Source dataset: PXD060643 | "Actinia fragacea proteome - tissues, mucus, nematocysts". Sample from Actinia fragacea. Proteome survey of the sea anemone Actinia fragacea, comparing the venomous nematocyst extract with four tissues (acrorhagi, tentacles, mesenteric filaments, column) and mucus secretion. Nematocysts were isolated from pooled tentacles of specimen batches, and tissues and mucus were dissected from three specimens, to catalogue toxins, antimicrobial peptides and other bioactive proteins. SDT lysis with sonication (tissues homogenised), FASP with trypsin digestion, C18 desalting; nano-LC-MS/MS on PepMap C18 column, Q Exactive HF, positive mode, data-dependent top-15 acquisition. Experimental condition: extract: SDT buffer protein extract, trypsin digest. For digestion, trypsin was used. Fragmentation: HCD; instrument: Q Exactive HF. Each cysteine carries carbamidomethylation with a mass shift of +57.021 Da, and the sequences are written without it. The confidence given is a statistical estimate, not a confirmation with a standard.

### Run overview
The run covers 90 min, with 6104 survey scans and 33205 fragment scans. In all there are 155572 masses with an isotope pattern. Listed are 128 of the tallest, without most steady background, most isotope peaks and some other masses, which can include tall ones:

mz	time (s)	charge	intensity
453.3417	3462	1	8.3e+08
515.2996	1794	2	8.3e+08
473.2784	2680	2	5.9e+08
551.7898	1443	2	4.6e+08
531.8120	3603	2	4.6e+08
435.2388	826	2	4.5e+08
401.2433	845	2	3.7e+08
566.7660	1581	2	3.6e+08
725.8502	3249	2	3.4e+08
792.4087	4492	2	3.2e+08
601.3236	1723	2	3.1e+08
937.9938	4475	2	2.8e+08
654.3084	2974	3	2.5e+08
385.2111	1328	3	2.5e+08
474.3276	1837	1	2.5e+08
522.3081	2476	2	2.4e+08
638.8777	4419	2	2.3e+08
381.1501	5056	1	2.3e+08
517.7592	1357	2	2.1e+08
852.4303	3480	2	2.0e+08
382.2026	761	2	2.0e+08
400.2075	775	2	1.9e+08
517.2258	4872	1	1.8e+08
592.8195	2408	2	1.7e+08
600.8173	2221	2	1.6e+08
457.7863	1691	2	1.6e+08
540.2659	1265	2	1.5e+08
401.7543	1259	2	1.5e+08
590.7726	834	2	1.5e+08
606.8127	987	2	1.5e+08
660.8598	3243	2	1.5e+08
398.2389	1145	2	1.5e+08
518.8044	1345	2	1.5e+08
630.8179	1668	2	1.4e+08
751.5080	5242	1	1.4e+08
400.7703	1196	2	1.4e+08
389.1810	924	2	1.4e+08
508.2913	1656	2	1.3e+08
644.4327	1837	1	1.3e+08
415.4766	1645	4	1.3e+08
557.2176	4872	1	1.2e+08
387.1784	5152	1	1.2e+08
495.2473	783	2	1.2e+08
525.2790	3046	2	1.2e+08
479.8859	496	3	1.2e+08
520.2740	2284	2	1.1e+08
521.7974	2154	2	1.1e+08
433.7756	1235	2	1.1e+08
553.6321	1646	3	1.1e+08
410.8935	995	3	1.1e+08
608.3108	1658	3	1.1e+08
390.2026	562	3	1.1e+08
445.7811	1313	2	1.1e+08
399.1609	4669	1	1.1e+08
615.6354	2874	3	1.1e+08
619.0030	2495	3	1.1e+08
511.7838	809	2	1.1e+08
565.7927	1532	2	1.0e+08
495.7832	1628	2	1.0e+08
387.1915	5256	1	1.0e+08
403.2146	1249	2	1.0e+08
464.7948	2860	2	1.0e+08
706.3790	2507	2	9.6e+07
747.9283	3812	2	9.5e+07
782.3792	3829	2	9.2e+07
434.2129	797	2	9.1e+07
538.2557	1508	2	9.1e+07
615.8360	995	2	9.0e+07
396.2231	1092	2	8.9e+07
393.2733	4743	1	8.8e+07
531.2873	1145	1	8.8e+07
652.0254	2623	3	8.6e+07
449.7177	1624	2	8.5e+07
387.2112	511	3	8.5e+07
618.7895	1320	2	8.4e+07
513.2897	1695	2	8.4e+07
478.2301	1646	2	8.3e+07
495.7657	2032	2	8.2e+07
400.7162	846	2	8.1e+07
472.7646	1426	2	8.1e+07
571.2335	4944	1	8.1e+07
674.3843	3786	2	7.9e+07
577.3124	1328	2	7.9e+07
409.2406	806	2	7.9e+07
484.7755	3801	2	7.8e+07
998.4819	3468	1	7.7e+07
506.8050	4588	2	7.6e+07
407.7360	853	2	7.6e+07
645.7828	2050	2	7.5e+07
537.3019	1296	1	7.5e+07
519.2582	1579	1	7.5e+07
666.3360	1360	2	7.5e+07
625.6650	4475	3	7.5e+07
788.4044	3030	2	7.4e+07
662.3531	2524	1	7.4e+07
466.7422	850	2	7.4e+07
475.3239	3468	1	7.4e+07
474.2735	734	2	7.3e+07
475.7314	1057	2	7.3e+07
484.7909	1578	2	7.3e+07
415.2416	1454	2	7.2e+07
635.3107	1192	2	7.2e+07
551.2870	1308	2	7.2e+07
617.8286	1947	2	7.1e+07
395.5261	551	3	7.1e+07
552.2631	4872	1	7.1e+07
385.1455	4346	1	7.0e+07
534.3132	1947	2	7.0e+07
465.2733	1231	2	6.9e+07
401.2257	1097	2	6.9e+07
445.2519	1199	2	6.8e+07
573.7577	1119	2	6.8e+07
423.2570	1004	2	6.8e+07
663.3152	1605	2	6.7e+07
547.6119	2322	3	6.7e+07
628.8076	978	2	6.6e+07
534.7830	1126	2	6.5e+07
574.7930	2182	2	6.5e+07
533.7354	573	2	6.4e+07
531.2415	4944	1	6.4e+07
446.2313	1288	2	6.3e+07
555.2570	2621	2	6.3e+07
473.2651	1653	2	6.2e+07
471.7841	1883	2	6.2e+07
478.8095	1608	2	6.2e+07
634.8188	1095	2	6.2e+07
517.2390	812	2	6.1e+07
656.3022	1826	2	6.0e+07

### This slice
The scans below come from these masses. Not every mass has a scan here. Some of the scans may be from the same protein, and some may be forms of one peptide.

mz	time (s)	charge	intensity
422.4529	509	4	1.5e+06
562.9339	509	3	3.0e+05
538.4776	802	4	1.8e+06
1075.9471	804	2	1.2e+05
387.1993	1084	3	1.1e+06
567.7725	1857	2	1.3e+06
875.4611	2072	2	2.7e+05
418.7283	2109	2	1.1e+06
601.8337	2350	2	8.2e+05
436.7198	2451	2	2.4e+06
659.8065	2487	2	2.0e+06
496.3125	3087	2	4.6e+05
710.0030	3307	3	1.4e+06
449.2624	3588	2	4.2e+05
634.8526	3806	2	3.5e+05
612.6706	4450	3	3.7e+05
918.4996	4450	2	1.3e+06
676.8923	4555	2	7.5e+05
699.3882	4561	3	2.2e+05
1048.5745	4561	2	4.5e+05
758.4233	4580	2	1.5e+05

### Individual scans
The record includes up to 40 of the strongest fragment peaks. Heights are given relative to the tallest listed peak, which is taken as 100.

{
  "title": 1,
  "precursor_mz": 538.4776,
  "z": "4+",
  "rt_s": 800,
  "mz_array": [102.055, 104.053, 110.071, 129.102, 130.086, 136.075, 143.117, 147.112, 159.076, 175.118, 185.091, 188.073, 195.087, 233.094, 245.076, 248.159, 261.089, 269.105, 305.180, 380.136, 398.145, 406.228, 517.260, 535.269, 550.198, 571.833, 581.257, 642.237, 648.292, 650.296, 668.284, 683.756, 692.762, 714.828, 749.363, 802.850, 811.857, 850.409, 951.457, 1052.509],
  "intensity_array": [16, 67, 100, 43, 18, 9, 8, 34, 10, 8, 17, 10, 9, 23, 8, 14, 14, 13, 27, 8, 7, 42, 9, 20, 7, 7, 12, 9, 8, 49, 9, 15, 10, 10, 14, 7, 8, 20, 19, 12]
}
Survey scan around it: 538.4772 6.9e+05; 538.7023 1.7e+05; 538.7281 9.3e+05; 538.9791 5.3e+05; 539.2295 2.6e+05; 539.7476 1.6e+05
Peak assignments: 147.11 y1 +K; 248.16 y2 +T; 305.18 y3 +G; 406.23 y4 +T; 535.27 y5 +E; 650.30 y6 +D; 749.36 y7 +V; 850.41 y8 +T; 951.46 y9 +T; 1052.51 y10 +T; 811.86 y16²⁺; 261.09 b2 +ME; 550.20 b10²⁺; 129.10 y1-H2O; 130.09 y1-NH3; 517.26 y5-H2O; 802.85 y16-H2O²⁺; 642.24 b12-H2O²⁺; 692.76 b13-H2O²⁺; 233.09 a2; 159.08 int TG; 195.09 int HG; 245.08 int DE; 269.11 int MH; 380.14 int EMH-H2O; 398.15 int EMH; 102.06 imm E; 104.05 imm M; 110.07 imm H
Candidate peptides: {"MEMHGDSSSHTTTVDETGTK": "near certain"}

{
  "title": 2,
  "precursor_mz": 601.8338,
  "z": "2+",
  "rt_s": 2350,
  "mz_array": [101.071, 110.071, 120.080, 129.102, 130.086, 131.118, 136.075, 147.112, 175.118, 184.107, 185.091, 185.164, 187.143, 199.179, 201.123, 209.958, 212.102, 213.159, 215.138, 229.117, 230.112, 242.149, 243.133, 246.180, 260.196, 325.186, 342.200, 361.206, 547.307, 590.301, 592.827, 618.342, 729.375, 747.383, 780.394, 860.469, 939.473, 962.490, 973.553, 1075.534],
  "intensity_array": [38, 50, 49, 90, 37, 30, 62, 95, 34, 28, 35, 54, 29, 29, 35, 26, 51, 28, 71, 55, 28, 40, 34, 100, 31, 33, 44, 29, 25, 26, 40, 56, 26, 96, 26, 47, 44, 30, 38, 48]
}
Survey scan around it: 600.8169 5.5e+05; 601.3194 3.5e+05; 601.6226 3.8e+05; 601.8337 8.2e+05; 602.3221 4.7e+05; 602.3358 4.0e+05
Peak assignments: 147.11 y1 +K; 246.18 y2 +V; 361.21 y3 +D; 547.31 y5 +SV; 618.34 y6 +A; 747.38 y7 +E; 860.47 y8 +I; 973.55 y9 +L; 230.11 b2 +QT; 129.10 y1-H2O; 130.09 y1-NH3; 729.38 y7-H2O; 212.10 b2-H2O; 325.19 b3-H2O; 939.47 b9-H2O; 101.07 a1; 592.83 precursor-H2O²⁺; 187.14 int TL-CO; 215.14 int TL; 243.13 int IE
Candidate peptides: {"QTLIEASVDVK": "near certain"}

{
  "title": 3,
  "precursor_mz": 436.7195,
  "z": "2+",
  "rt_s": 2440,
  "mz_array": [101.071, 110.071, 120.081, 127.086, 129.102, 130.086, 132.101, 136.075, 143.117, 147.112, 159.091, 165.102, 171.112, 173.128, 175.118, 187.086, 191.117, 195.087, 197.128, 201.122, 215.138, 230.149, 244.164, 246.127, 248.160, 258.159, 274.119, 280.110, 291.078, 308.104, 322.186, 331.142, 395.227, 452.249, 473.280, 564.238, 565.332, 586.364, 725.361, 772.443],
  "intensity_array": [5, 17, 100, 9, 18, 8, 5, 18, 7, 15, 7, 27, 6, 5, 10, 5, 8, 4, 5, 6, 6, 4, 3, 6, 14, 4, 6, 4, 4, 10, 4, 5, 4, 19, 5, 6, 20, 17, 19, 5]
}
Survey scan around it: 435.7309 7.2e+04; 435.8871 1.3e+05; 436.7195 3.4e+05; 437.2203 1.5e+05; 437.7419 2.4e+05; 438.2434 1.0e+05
Peak assignments: 147.11 y1 +K; 248.16 y2 +T; 395.23 y3 +F; 452.25 y4 +G; 565.33 y5 +I; 725.36 y6 +C; 308.10 b2 +FC; 129.10 y1-H2O; 130.09 y1-NH3; 230.15 y2-H2O; 280.11 a2; 143.12 int IG-CO; 171.11 int IG; 246.13 int CI-CO; 274.12 int CI; 331.14 int CIG; 120.08 imm F
Candidate peptides: {"FCIGFTK": "near certain"}

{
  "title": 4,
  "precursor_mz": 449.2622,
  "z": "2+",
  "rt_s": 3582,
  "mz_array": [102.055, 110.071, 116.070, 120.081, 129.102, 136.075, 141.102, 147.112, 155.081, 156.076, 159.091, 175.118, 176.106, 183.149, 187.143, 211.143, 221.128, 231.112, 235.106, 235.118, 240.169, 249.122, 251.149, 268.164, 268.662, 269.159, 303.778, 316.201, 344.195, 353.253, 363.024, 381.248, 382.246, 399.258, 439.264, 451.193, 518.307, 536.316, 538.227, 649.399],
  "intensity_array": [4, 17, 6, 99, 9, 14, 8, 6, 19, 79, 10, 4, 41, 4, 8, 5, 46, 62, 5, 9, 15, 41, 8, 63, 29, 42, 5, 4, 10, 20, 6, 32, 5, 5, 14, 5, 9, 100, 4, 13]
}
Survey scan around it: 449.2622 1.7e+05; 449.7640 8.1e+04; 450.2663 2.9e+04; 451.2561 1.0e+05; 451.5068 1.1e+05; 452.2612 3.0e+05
Peak assignments: 156.08 y1 +H; 269.16 y2 +L; 382.25 y3 +I; 439.26 y4 +G; 536.32 y5 +P; 268.66 y5²⁺; 649.40 y6 +I; 249.12 b2 +FT; 251.15 y2-H2O; 231.11 b2-H2O; 344.20 b3-H2O; 221.13 a2; 155.08 int PG; 183.15 int IP-CO; 211.14 int IP; 268.16 int IPG; 381.25 int IPGI; 110.07 imm H; 120.08 imm F
Candidate peptides: {"FTIPGILH": "near certain"}

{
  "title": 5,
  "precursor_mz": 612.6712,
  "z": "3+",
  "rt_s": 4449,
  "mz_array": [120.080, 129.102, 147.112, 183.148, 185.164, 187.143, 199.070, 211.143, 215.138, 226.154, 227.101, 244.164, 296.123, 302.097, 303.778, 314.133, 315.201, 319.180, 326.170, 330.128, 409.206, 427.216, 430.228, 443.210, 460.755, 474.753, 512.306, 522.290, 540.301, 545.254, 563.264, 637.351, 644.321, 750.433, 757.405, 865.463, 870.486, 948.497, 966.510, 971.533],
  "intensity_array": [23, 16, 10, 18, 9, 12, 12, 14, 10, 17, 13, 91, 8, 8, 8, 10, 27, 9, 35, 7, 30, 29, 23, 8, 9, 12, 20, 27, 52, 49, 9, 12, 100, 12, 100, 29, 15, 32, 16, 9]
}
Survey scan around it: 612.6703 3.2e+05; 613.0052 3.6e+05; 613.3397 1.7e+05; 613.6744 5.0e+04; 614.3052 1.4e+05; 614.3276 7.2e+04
Peak assignments: 147.11 y1 +K; 244.16 y2 +P; 315.20 y3 +A; 430.23 y4 +D; 545.25 y5 +D; 644.32 y6 +V; 757.41 y7 +L; 870.49 y8 +L; 971.53 y9 +T; 211.14 b2 +LP; 427.22 b4 +ES; 540.30 b5 +L; 637.35 b6 +P; 750.43 b7 +L; 865.46 b8 +D; 966.51 b9 +T; 129.10 y1-H2O; 226.15 y2-H2O; 409.21 b4-H2O; 522.29 b5-H2O; 948.50 b9-H2O; 183.15 a2; 512.31 a5; 187.14 int TL-CO; 215.14 int TL; 227.10 int PE; 296.12 int PES-H2O; 302.10 int DDA; 314.13 int PES; 326.17 int PLD; 330.13 int VDD; 443.21 int LVDD
Candidate peptides: {"LPESLPLDTLLVDDAPK": "very likely"}

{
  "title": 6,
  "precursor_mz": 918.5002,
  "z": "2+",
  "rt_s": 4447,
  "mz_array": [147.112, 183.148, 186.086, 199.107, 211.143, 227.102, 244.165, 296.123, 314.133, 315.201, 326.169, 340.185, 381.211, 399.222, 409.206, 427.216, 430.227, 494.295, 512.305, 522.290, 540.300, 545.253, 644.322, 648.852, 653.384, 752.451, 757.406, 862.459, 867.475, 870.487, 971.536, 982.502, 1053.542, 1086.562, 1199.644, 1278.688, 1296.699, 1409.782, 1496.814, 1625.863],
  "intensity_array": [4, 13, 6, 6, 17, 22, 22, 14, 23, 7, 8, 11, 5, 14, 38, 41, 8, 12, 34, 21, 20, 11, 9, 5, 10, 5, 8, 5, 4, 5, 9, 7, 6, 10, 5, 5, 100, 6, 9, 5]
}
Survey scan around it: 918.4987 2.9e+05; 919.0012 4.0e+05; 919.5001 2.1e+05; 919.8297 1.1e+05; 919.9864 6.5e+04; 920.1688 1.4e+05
The same neutral mass as scan 5, in a different charge state and at about the same time. The peaks in common include that scan's y2, y3, y4, y5, y6, y7, y8 and y9.
Peak assignments: 147.11 y1 +K; 244.17 y2 +P; 315.20 y3 +A; 430.23 y4 +D; 545.25 y5 +D; 644.32 y6 +V; 757.41 y7 +L; 870.49 y8 +L; 971.54 y9 +T; 1086.56 y10 +D; 1199.64 y11 +L; 1296.70 y12 +P; 648.85 y12²⁺; 1409.78 y13 +L; 1496.81 y14 +S; 1625.86 y15 +E; 211.14 b2 +LP; 340.19 b3 +E; 427.22 b4 +S; 540.30 b5 +L; 1278.69 y12-H2O; 409.21 b4-H2O; 522.29 b5-H2O; 183.15 a2; 399.22 a4; 512.31 a5; 199.11 int PE-CO; 227.10 int PE; 296.12 int PES-H2O; 314.13 int PES; 326.17 int PLD; 653.38 int PLDTLL
Candidate peptides: {"LPESLPLDTLLVDDAPK": "near certain"}

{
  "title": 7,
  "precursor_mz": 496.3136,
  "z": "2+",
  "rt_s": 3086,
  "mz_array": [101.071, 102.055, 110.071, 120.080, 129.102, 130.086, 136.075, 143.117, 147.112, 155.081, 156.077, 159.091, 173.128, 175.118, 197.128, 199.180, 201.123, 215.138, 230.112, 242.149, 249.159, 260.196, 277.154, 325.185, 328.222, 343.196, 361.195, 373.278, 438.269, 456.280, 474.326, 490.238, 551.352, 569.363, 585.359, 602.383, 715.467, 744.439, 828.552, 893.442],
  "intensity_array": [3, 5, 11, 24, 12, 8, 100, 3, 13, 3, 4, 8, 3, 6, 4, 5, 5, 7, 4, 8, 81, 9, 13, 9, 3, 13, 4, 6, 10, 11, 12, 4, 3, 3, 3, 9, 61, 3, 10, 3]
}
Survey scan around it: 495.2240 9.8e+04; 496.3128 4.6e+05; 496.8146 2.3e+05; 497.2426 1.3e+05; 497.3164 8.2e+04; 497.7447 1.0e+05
Peak assignments: 147.11 y1 +K; 260.20 y2 +I; 373.28 y3 +L; 474.33 y4 +T; 602.38 y5 +Q; 715.47 y6 +L; 828.55 y7 +I; 277.15 b2 +YI; 129.10 y1-H2O; 130.09 y1-NH3; 585.36 y5-NH3; 249.16 a2; 197.13 int TL-H2O; 215.14 int TL; 230.11 int QT; 242.15 int LQ; 325.19 int LQT-H2O; 328.22 int TLI; 343.20 int LQT; 456.28 int ILQT; 101.07 imm Q; 136.08 imm Y
Candidate peptides: {"YILQTLIK": "near certain"}

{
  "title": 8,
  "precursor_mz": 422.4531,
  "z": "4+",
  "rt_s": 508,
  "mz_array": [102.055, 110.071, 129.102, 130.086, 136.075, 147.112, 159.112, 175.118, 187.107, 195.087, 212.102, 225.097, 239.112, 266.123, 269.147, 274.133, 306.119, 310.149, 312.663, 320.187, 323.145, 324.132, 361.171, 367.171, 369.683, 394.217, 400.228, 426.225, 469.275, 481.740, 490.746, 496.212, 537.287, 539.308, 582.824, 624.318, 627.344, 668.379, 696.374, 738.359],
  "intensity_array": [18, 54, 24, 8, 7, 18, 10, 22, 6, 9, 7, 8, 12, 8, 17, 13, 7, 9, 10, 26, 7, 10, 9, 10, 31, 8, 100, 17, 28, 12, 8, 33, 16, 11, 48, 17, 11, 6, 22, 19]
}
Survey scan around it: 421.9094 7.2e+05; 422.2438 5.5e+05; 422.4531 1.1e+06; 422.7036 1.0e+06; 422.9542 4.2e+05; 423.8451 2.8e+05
Peak assignments: 175.12 y1 +R; 400.23 y3 +PQ; 537.29 y4 +H; 269.15 y4²⁺; 624.32 y5 +S; 312.66 y5²⁺; 738.36 y6 +N; 369.68 y6²⁺; 426.23 y7²⁺ +L; 490.75 y8²⁺ +E; 310.15 b3 +ATH; 367.17 b4 +G; 496.21 b5 +E; 361.17 y6-NH3²⁺; 481.74 y8-H2O²⁺; 195.09 int HG; 212.10 int PN; 225.10 int SH; 239.11 int TH; 102.06 imm E; 110.07 imm H
Candidate peptides: {"ATHGEPNELNSHPQR": "near certain"}

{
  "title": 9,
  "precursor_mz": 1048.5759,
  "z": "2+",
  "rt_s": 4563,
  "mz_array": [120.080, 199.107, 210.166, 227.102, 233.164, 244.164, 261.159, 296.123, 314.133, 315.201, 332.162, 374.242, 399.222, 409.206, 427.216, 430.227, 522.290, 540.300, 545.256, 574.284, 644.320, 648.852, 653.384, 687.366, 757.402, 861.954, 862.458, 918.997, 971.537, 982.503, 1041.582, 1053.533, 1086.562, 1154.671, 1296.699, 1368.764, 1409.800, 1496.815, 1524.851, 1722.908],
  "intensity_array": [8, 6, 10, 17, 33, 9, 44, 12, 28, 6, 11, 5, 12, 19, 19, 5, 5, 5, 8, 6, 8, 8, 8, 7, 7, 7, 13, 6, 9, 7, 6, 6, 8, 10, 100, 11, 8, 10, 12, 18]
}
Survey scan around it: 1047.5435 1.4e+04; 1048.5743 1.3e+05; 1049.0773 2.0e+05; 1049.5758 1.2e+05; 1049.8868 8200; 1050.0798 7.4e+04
Relative to scan 5, this peptide measures about 260.15 Da heavier. Shared peaks include scan 5's y2, y3, y4, y5, y6, y7 and y9. Shifted by that mass: that scan's b4 to 687.37 (b6 here).
Peak assignments: 244.16 y2 +PK; 315.20 y3 +A; 430.23 y4 +D; 545.26 y5 +D; 644.32 y6 +V; 757.40 y7 +L; 971.54 y9 +TL; 1086.56 y10 +D; 1296.70 y12 +PL; 648.85 y12²⁺; 1496.82 y14 +SL; 1722.91 y16 +PE; 861.95 y16²⁺; 261.16 b2 +FI; 374.24 b3 +L; 687.37 b6 +PES; 233.16 a2; 199.11 int PE-CO; 227.10 int PE; 296.12 int PES-H2O; 314.13 int PES; 427.22 int LPES; 540.30 int PLDTL; 653.38 int PLDTLL; 120.08 imm F; 862.46 y16²⁺+i
Candidate peptides: {"FILPESLPLDTLLVDDAPK": "near certain"}

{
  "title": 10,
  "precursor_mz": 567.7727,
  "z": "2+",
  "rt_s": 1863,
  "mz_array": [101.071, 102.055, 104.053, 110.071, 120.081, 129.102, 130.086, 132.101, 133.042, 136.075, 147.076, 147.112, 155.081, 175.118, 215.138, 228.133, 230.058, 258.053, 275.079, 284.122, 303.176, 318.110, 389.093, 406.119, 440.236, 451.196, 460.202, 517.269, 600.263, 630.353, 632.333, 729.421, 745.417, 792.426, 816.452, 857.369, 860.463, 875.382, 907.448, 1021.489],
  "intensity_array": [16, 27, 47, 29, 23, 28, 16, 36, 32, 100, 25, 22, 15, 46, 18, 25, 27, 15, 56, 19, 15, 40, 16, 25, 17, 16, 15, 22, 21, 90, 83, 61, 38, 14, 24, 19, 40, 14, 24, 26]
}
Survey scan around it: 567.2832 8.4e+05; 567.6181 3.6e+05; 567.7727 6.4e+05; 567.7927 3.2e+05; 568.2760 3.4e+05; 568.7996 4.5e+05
Peak assignments: 175.12 y1 +R; 517.27 y4 +ENV; 630.35 y5 +L; 729.42 y6 +V; 860.46 y7 +M; 275.08 b2 +CN; 406.12 b3 +M; 258.05 b2-NH3; 389.09 b3-NH3; 600.26 b5-H2O; 133.04 a1; 102.06 imm E; 104.05 imm M
Candidate peptides: {"CNMVLENVR": "near certain"}

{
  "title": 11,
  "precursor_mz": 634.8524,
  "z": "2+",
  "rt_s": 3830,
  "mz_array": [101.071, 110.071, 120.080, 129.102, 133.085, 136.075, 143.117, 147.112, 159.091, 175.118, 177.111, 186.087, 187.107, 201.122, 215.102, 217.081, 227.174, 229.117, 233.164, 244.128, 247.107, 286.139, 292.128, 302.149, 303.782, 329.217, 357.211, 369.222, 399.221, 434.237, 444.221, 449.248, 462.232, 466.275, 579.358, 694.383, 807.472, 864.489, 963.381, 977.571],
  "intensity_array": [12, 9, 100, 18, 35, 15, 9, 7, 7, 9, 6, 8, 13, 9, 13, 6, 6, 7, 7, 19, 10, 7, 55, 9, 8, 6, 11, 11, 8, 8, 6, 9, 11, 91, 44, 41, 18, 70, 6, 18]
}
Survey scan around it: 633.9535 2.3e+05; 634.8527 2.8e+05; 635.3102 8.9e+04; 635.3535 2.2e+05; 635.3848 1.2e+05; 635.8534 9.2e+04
Peak assignments: 175.12 y1 +R; 369.22 y3 +PP; 466.28 y4 +P; 579.36 y5 +I; 694.38 y6 +D; 807.47 y7 +I; 864.49 y8 +G; 977.57 y9 +L; 292.13 b3 +SGF; 462.23 b5 +LG; 449.25 y4-NH3; 444.22 b5-H2O; 434.24 a5; 201.12 int ID-CO; 229.12 int ID; 286.14 int GID; 399.22 int LGID; 120.08 imm F
Candidate peptides: {"SGFLGIDIPPPR": "near certain"}

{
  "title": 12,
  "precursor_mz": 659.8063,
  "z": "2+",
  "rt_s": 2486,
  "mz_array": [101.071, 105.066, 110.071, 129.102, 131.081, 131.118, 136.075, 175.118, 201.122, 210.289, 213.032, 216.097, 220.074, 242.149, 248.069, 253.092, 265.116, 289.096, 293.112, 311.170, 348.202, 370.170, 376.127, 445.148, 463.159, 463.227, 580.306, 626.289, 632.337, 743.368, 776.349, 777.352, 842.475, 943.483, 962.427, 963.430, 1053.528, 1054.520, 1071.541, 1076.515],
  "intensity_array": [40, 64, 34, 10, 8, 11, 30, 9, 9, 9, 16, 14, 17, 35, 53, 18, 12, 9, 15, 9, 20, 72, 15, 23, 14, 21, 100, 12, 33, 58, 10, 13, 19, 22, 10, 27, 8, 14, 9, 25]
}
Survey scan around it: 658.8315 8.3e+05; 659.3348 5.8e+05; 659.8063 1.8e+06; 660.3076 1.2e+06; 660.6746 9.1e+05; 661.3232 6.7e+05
Peak assignments: 370.17 y3 +HDV; 580.31 y5 +PL; 743.37 y6 +Y; 943.48 y8 +SI; 1071.54 y9 +Q; 248.07 b2 +SC; 376.13 b3 +Q; 463.16 b4 +S; 1053.53 y9-H2O; 1054.52 y9-NH3; 445.15 b4-H2O; 220.07 a2; 201.12 int SI; 216.10 int QS; 253.09 int HD; 289.10 int CQ; 348.20 int PLH; 463.23 int PLHD; 101.07 imm Q; 110.07 imm H; 136.08 imm Y
Candidate peptides: {"SCQSIYPLHDV": "near certain"}

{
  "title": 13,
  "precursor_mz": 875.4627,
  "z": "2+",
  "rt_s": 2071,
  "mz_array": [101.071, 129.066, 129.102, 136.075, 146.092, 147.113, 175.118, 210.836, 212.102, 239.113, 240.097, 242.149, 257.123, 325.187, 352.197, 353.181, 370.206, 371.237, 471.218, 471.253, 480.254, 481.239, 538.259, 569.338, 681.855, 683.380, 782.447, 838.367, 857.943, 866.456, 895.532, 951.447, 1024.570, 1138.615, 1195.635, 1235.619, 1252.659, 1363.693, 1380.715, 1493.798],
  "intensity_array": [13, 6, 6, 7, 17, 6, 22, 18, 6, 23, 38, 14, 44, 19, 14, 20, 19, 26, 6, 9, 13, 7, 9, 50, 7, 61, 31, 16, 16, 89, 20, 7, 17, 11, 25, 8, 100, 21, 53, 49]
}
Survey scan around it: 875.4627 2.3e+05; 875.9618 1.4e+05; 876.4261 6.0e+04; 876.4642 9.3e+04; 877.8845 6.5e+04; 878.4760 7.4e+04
Peak assignments: 175.12 y1 +R; 371.24 y3 +PV; 569.34 y5 +PT; 683.38 y6 +N; 782.45 y7 +V; 895.53 y8 +I; 1024.57 y9 +E; 1138.62 y10 +N; 1195.64 y11 +G; 1252.66 y12 +G; 1380.72 y13 +Q; 1493.80 y14 +I; 257.12 b2 +QQ; 370.21 b3 +I; 1363.69 y13-NH3; 681.86 y13-H2O²⁺; 239.11 b2-H2O; 240.10 b2-NH3; 352.20 b3-H2O; 353.18 b3-NH3; 480.25 b4-H2O; 481.24 b4-NH3; 538.26 b5-NH3; 838.37 b8-NH3; 951.45 b9-NH3; 101.07 a1; 866.46 precursor-H2O²⁺; 212.10 int NP; 242.15 int QI
Candidate peptides: {"QQIQGGNEIVNPTPVR": "near certain"}

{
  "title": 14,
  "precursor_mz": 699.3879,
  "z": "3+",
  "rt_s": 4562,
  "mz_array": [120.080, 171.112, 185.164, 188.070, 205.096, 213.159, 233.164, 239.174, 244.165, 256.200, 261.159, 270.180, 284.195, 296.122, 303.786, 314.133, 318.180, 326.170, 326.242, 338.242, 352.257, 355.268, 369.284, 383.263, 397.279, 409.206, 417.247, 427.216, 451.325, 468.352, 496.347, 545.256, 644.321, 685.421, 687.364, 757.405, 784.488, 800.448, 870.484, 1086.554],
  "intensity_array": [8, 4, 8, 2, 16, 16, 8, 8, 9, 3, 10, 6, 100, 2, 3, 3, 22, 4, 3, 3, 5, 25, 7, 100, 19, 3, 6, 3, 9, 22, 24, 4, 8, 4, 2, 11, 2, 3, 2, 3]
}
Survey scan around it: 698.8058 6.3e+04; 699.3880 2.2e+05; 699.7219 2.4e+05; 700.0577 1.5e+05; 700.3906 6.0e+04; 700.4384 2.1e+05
Same neutral mass as scan 9, at another charge and at about the same time. The peaks in common include scan 9's b2, b6, y2, y5, y6, y7 and y10.
Peak assignments: 244.17 y2 +PK; 545.26 y5 +DDA; 644.32 y6 +V; 757.41 y7 +L; 870.48 y8 +L; 1086.55 y10 +DT; 261.16 b2 +FI; 687.36 b6; 800.45 b7 +L; 233.16 a2; 120.08 imm F
Candidate peptides: {"FILPESLPLDTLLVDDAPK": "very likely"}

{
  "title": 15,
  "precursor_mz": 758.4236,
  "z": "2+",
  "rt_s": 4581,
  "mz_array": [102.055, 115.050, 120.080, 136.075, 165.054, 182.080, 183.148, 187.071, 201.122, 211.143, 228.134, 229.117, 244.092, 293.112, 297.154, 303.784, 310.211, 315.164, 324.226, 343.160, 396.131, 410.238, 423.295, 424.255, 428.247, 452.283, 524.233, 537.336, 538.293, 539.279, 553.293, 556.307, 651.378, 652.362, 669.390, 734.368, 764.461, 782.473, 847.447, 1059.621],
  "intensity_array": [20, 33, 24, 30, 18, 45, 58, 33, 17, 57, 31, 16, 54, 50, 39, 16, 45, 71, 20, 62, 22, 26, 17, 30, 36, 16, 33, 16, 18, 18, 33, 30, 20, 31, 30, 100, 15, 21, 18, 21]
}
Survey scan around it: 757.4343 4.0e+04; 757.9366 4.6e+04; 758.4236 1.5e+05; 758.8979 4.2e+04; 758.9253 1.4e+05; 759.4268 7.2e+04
Peak assignments: 182.08 y1 +Y; 524.23 y5; 734.37 y7 +PI; 847.45 y8 +L; 228.13 b2 +IN; 315.16 b3 +S; 428.25 b4 +L; 669.39 b7 +IGA; 782.47 b8 +L; 293.11 y2-H2O; 297.15 b3-H2O; 410.24 b4-H2O; 651.38 b7-H2O; 652.36 b7-NH3; 764.46 b8-H2O; 115.05 int GG; 183.15 int LP-CO; 187.07 int GE; 201.12 int SL; 211.14 int LP; 244.09 int GGE; 310.21 int PIV; 324.23 int LPI; 343.16 int VGGE; 423.30 int LPIV; 424.26 int PIVGG; 553.29 int PIVGGE; 102.06 imm E; 136.08 imm Y
Candidate peptides: {"INSLIGALPIVGGEY": "near certain"}

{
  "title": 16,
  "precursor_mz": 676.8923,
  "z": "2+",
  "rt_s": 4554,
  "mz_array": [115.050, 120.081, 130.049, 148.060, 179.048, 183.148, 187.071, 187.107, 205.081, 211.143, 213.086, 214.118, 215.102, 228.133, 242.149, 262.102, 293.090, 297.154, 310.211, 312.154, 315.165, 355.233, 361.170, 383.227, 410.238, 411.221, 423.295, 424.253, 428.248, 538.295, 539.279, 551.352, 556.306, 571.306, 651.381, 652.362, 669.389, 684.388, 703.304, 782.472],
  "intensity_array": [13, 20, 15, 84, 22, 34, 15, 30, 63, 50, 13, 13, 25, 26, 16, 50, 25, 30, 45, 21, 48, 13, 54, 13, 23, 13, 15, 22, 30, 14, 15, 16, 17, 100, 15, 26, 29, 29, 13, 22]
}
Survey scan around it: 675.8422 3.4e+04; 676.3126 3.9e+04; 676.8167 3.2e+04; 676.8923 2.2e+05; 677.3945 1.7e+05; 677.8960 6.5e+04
Against scan 15, this peptide measures about 163.06 Da lighter. Shared peaks include that scan's b2, b3, b4, b7 and b8. Shifted by that mass: scan 15's y5 to 361.17 (y4 here), y7 to 571.31 (y6 here), y8 to 684.39 (y7 here).
Peak assignments: 148.06 y1 +E; 205.08 y2 +G; 262.10 y3 +G; 361.17 y4 +V; 571.31 y6 +PI; 684.39 y7 +L; 228.13 b2 +IN; 315.17 b3 +S; 428.25 b4 +L; 669.39 b7 +IGA; 782.47 b8 +L; 130.05 y1-H2O; 187.07 y2-H2O; 297.15 b3-H2O; 410.24 b4-H2O; 411.22 b4-NH3; 651.38 b7-H2O; 652.36 b7-NH3; 115.05 int GG; 183.15 int LP-CO; 211.14 int LP; 214.12 int VGG; 242.15 int IGA; 310.21 int PIV; 355.23 int LIGA; 423.30 int LPIV; 424.25 int PIVGG
Candidate peptides: {"INSLIGALPIVGGE": "near certain"}

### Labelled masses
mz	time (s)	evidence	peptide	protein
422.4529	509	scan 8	ATHGEPNELNSHPQR	glutamine--fructose-6-phosphate transaminase (isomerizing) (A0A6P8IAX9)
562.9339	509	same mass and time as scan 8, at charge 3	ATHGEPNELNSHPQR	glutamine--fructose-6-phosphate transaminase (isomerizing) (A0A6P8IAX9)
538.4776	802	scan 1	MEMHGDSSSHTTTVDETGTK	Small ribosomal subunit protein eS1 (A0A6P8H362)
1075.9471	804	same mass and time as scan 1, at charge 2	MEMHGDSSSHTTTVDETGTK	Small ribosomal subunit protein eS1 (A0A6P8H362)
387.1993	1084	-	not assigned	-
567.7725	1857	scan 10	CNMVLENVR	Small nuclear ribonucleoprotein Sm D2 (A0A6P8H6S3)
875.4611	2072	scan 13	QQIQGGNEIVNPTPVR	Striatin-like (A0A6P8I0P0)
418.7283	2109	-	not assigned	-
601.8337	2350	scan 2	QTLIEASVDVK	Small ribosomal subunit protein eS1 (A0A6P8H362)
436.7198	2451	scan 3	FCIGFTK	Small ribosomal subunit protein eS1 (A0A6P8H362)
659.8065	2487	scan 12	SCQSIYPLHDV	Small ribosomal subunit protein eS1 (A0A6P8H362)
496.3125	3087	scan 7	YILQTLIK	glutamine--fructose-6-phosphate transaminase (isomerizing) (A0A6P8IAX9)
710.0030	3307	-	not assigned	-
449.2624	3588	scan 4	FTIPGILH	Striatin-like (A0A6P8I0P0)
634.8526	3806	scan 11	SGFLGIDIPPPR	Lysosomal aspartic protease-like (A0A6P8H8V3)
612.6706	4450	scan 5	LPESLPLDTLLVDDAPK	Small nuclear ribonucleoprotein Sm D1 (A0A6P8ICK4)
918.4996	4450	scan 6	LPESLPLDTLLVDDAPK	Small nuclear ribonucleoprotein Sm D1 (A0A6P8ICK4)
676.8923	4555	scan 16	INSLIGALPIVGGE	Lysosomal aspartic protease-like (A0A6P8H8V3)
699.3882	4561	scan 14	FILPESLPLDTLLVDDAPK	Small nuclear ribonucleoprotein Sm D1 (A0A6P8ICK4)
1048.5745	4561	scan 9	FILPESLPLDTLLVDDAPK	Small nuclear ribonucleoprotein Sm D1 (A0A6P8ICK4)
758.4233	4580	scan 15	INSLIGALPIVGGEY	Lysosomal aspartic protease-like (A0A6P8H8V3)

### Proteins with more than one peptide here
- Scans 1, 2, 3 and 12: 4 peptides of Small ribosomal subunit protein eS1 (LOC116287354, A0A6P8H362, Actinia tenebrosa). These scans cover residues 117-127, 137-143, 199-209 and 228-247 of its 261 residues.
- Scans 4 and 13: 2 peptides of Striatin-like (LOC116294898, A0A6P8I0P0, Actinia tenebrosa). These scans cover residues 29-36 and 216-231 of its 845 residues.
- Scans 5, 6, 9 and 14: 2 peptides of Small nuclear ribonucleoprotein Sm D1 (LOC116300581, A0A6P8ICK4, Actinia tenebrosa). These scans cover residues 68-86 of its 124 residues.
- Scans 7 and 8: 2 peptides of glutamine--fructose-6-phosphate transaminase (isomerizing) (LOC116298194, A0A6P8IAX9, Actinia tenebrosa). These scans cover residues 18-25 and 89-103 of its 685 residues.
- Scans 11, 15 and 16: 3 peptides of Lysosomal aspartic protease-like (LOC116286470, A0A6P8H8V3, Actinia tenebrosa). These scans cover residues 291-305 and 348-359 of its 390 residues.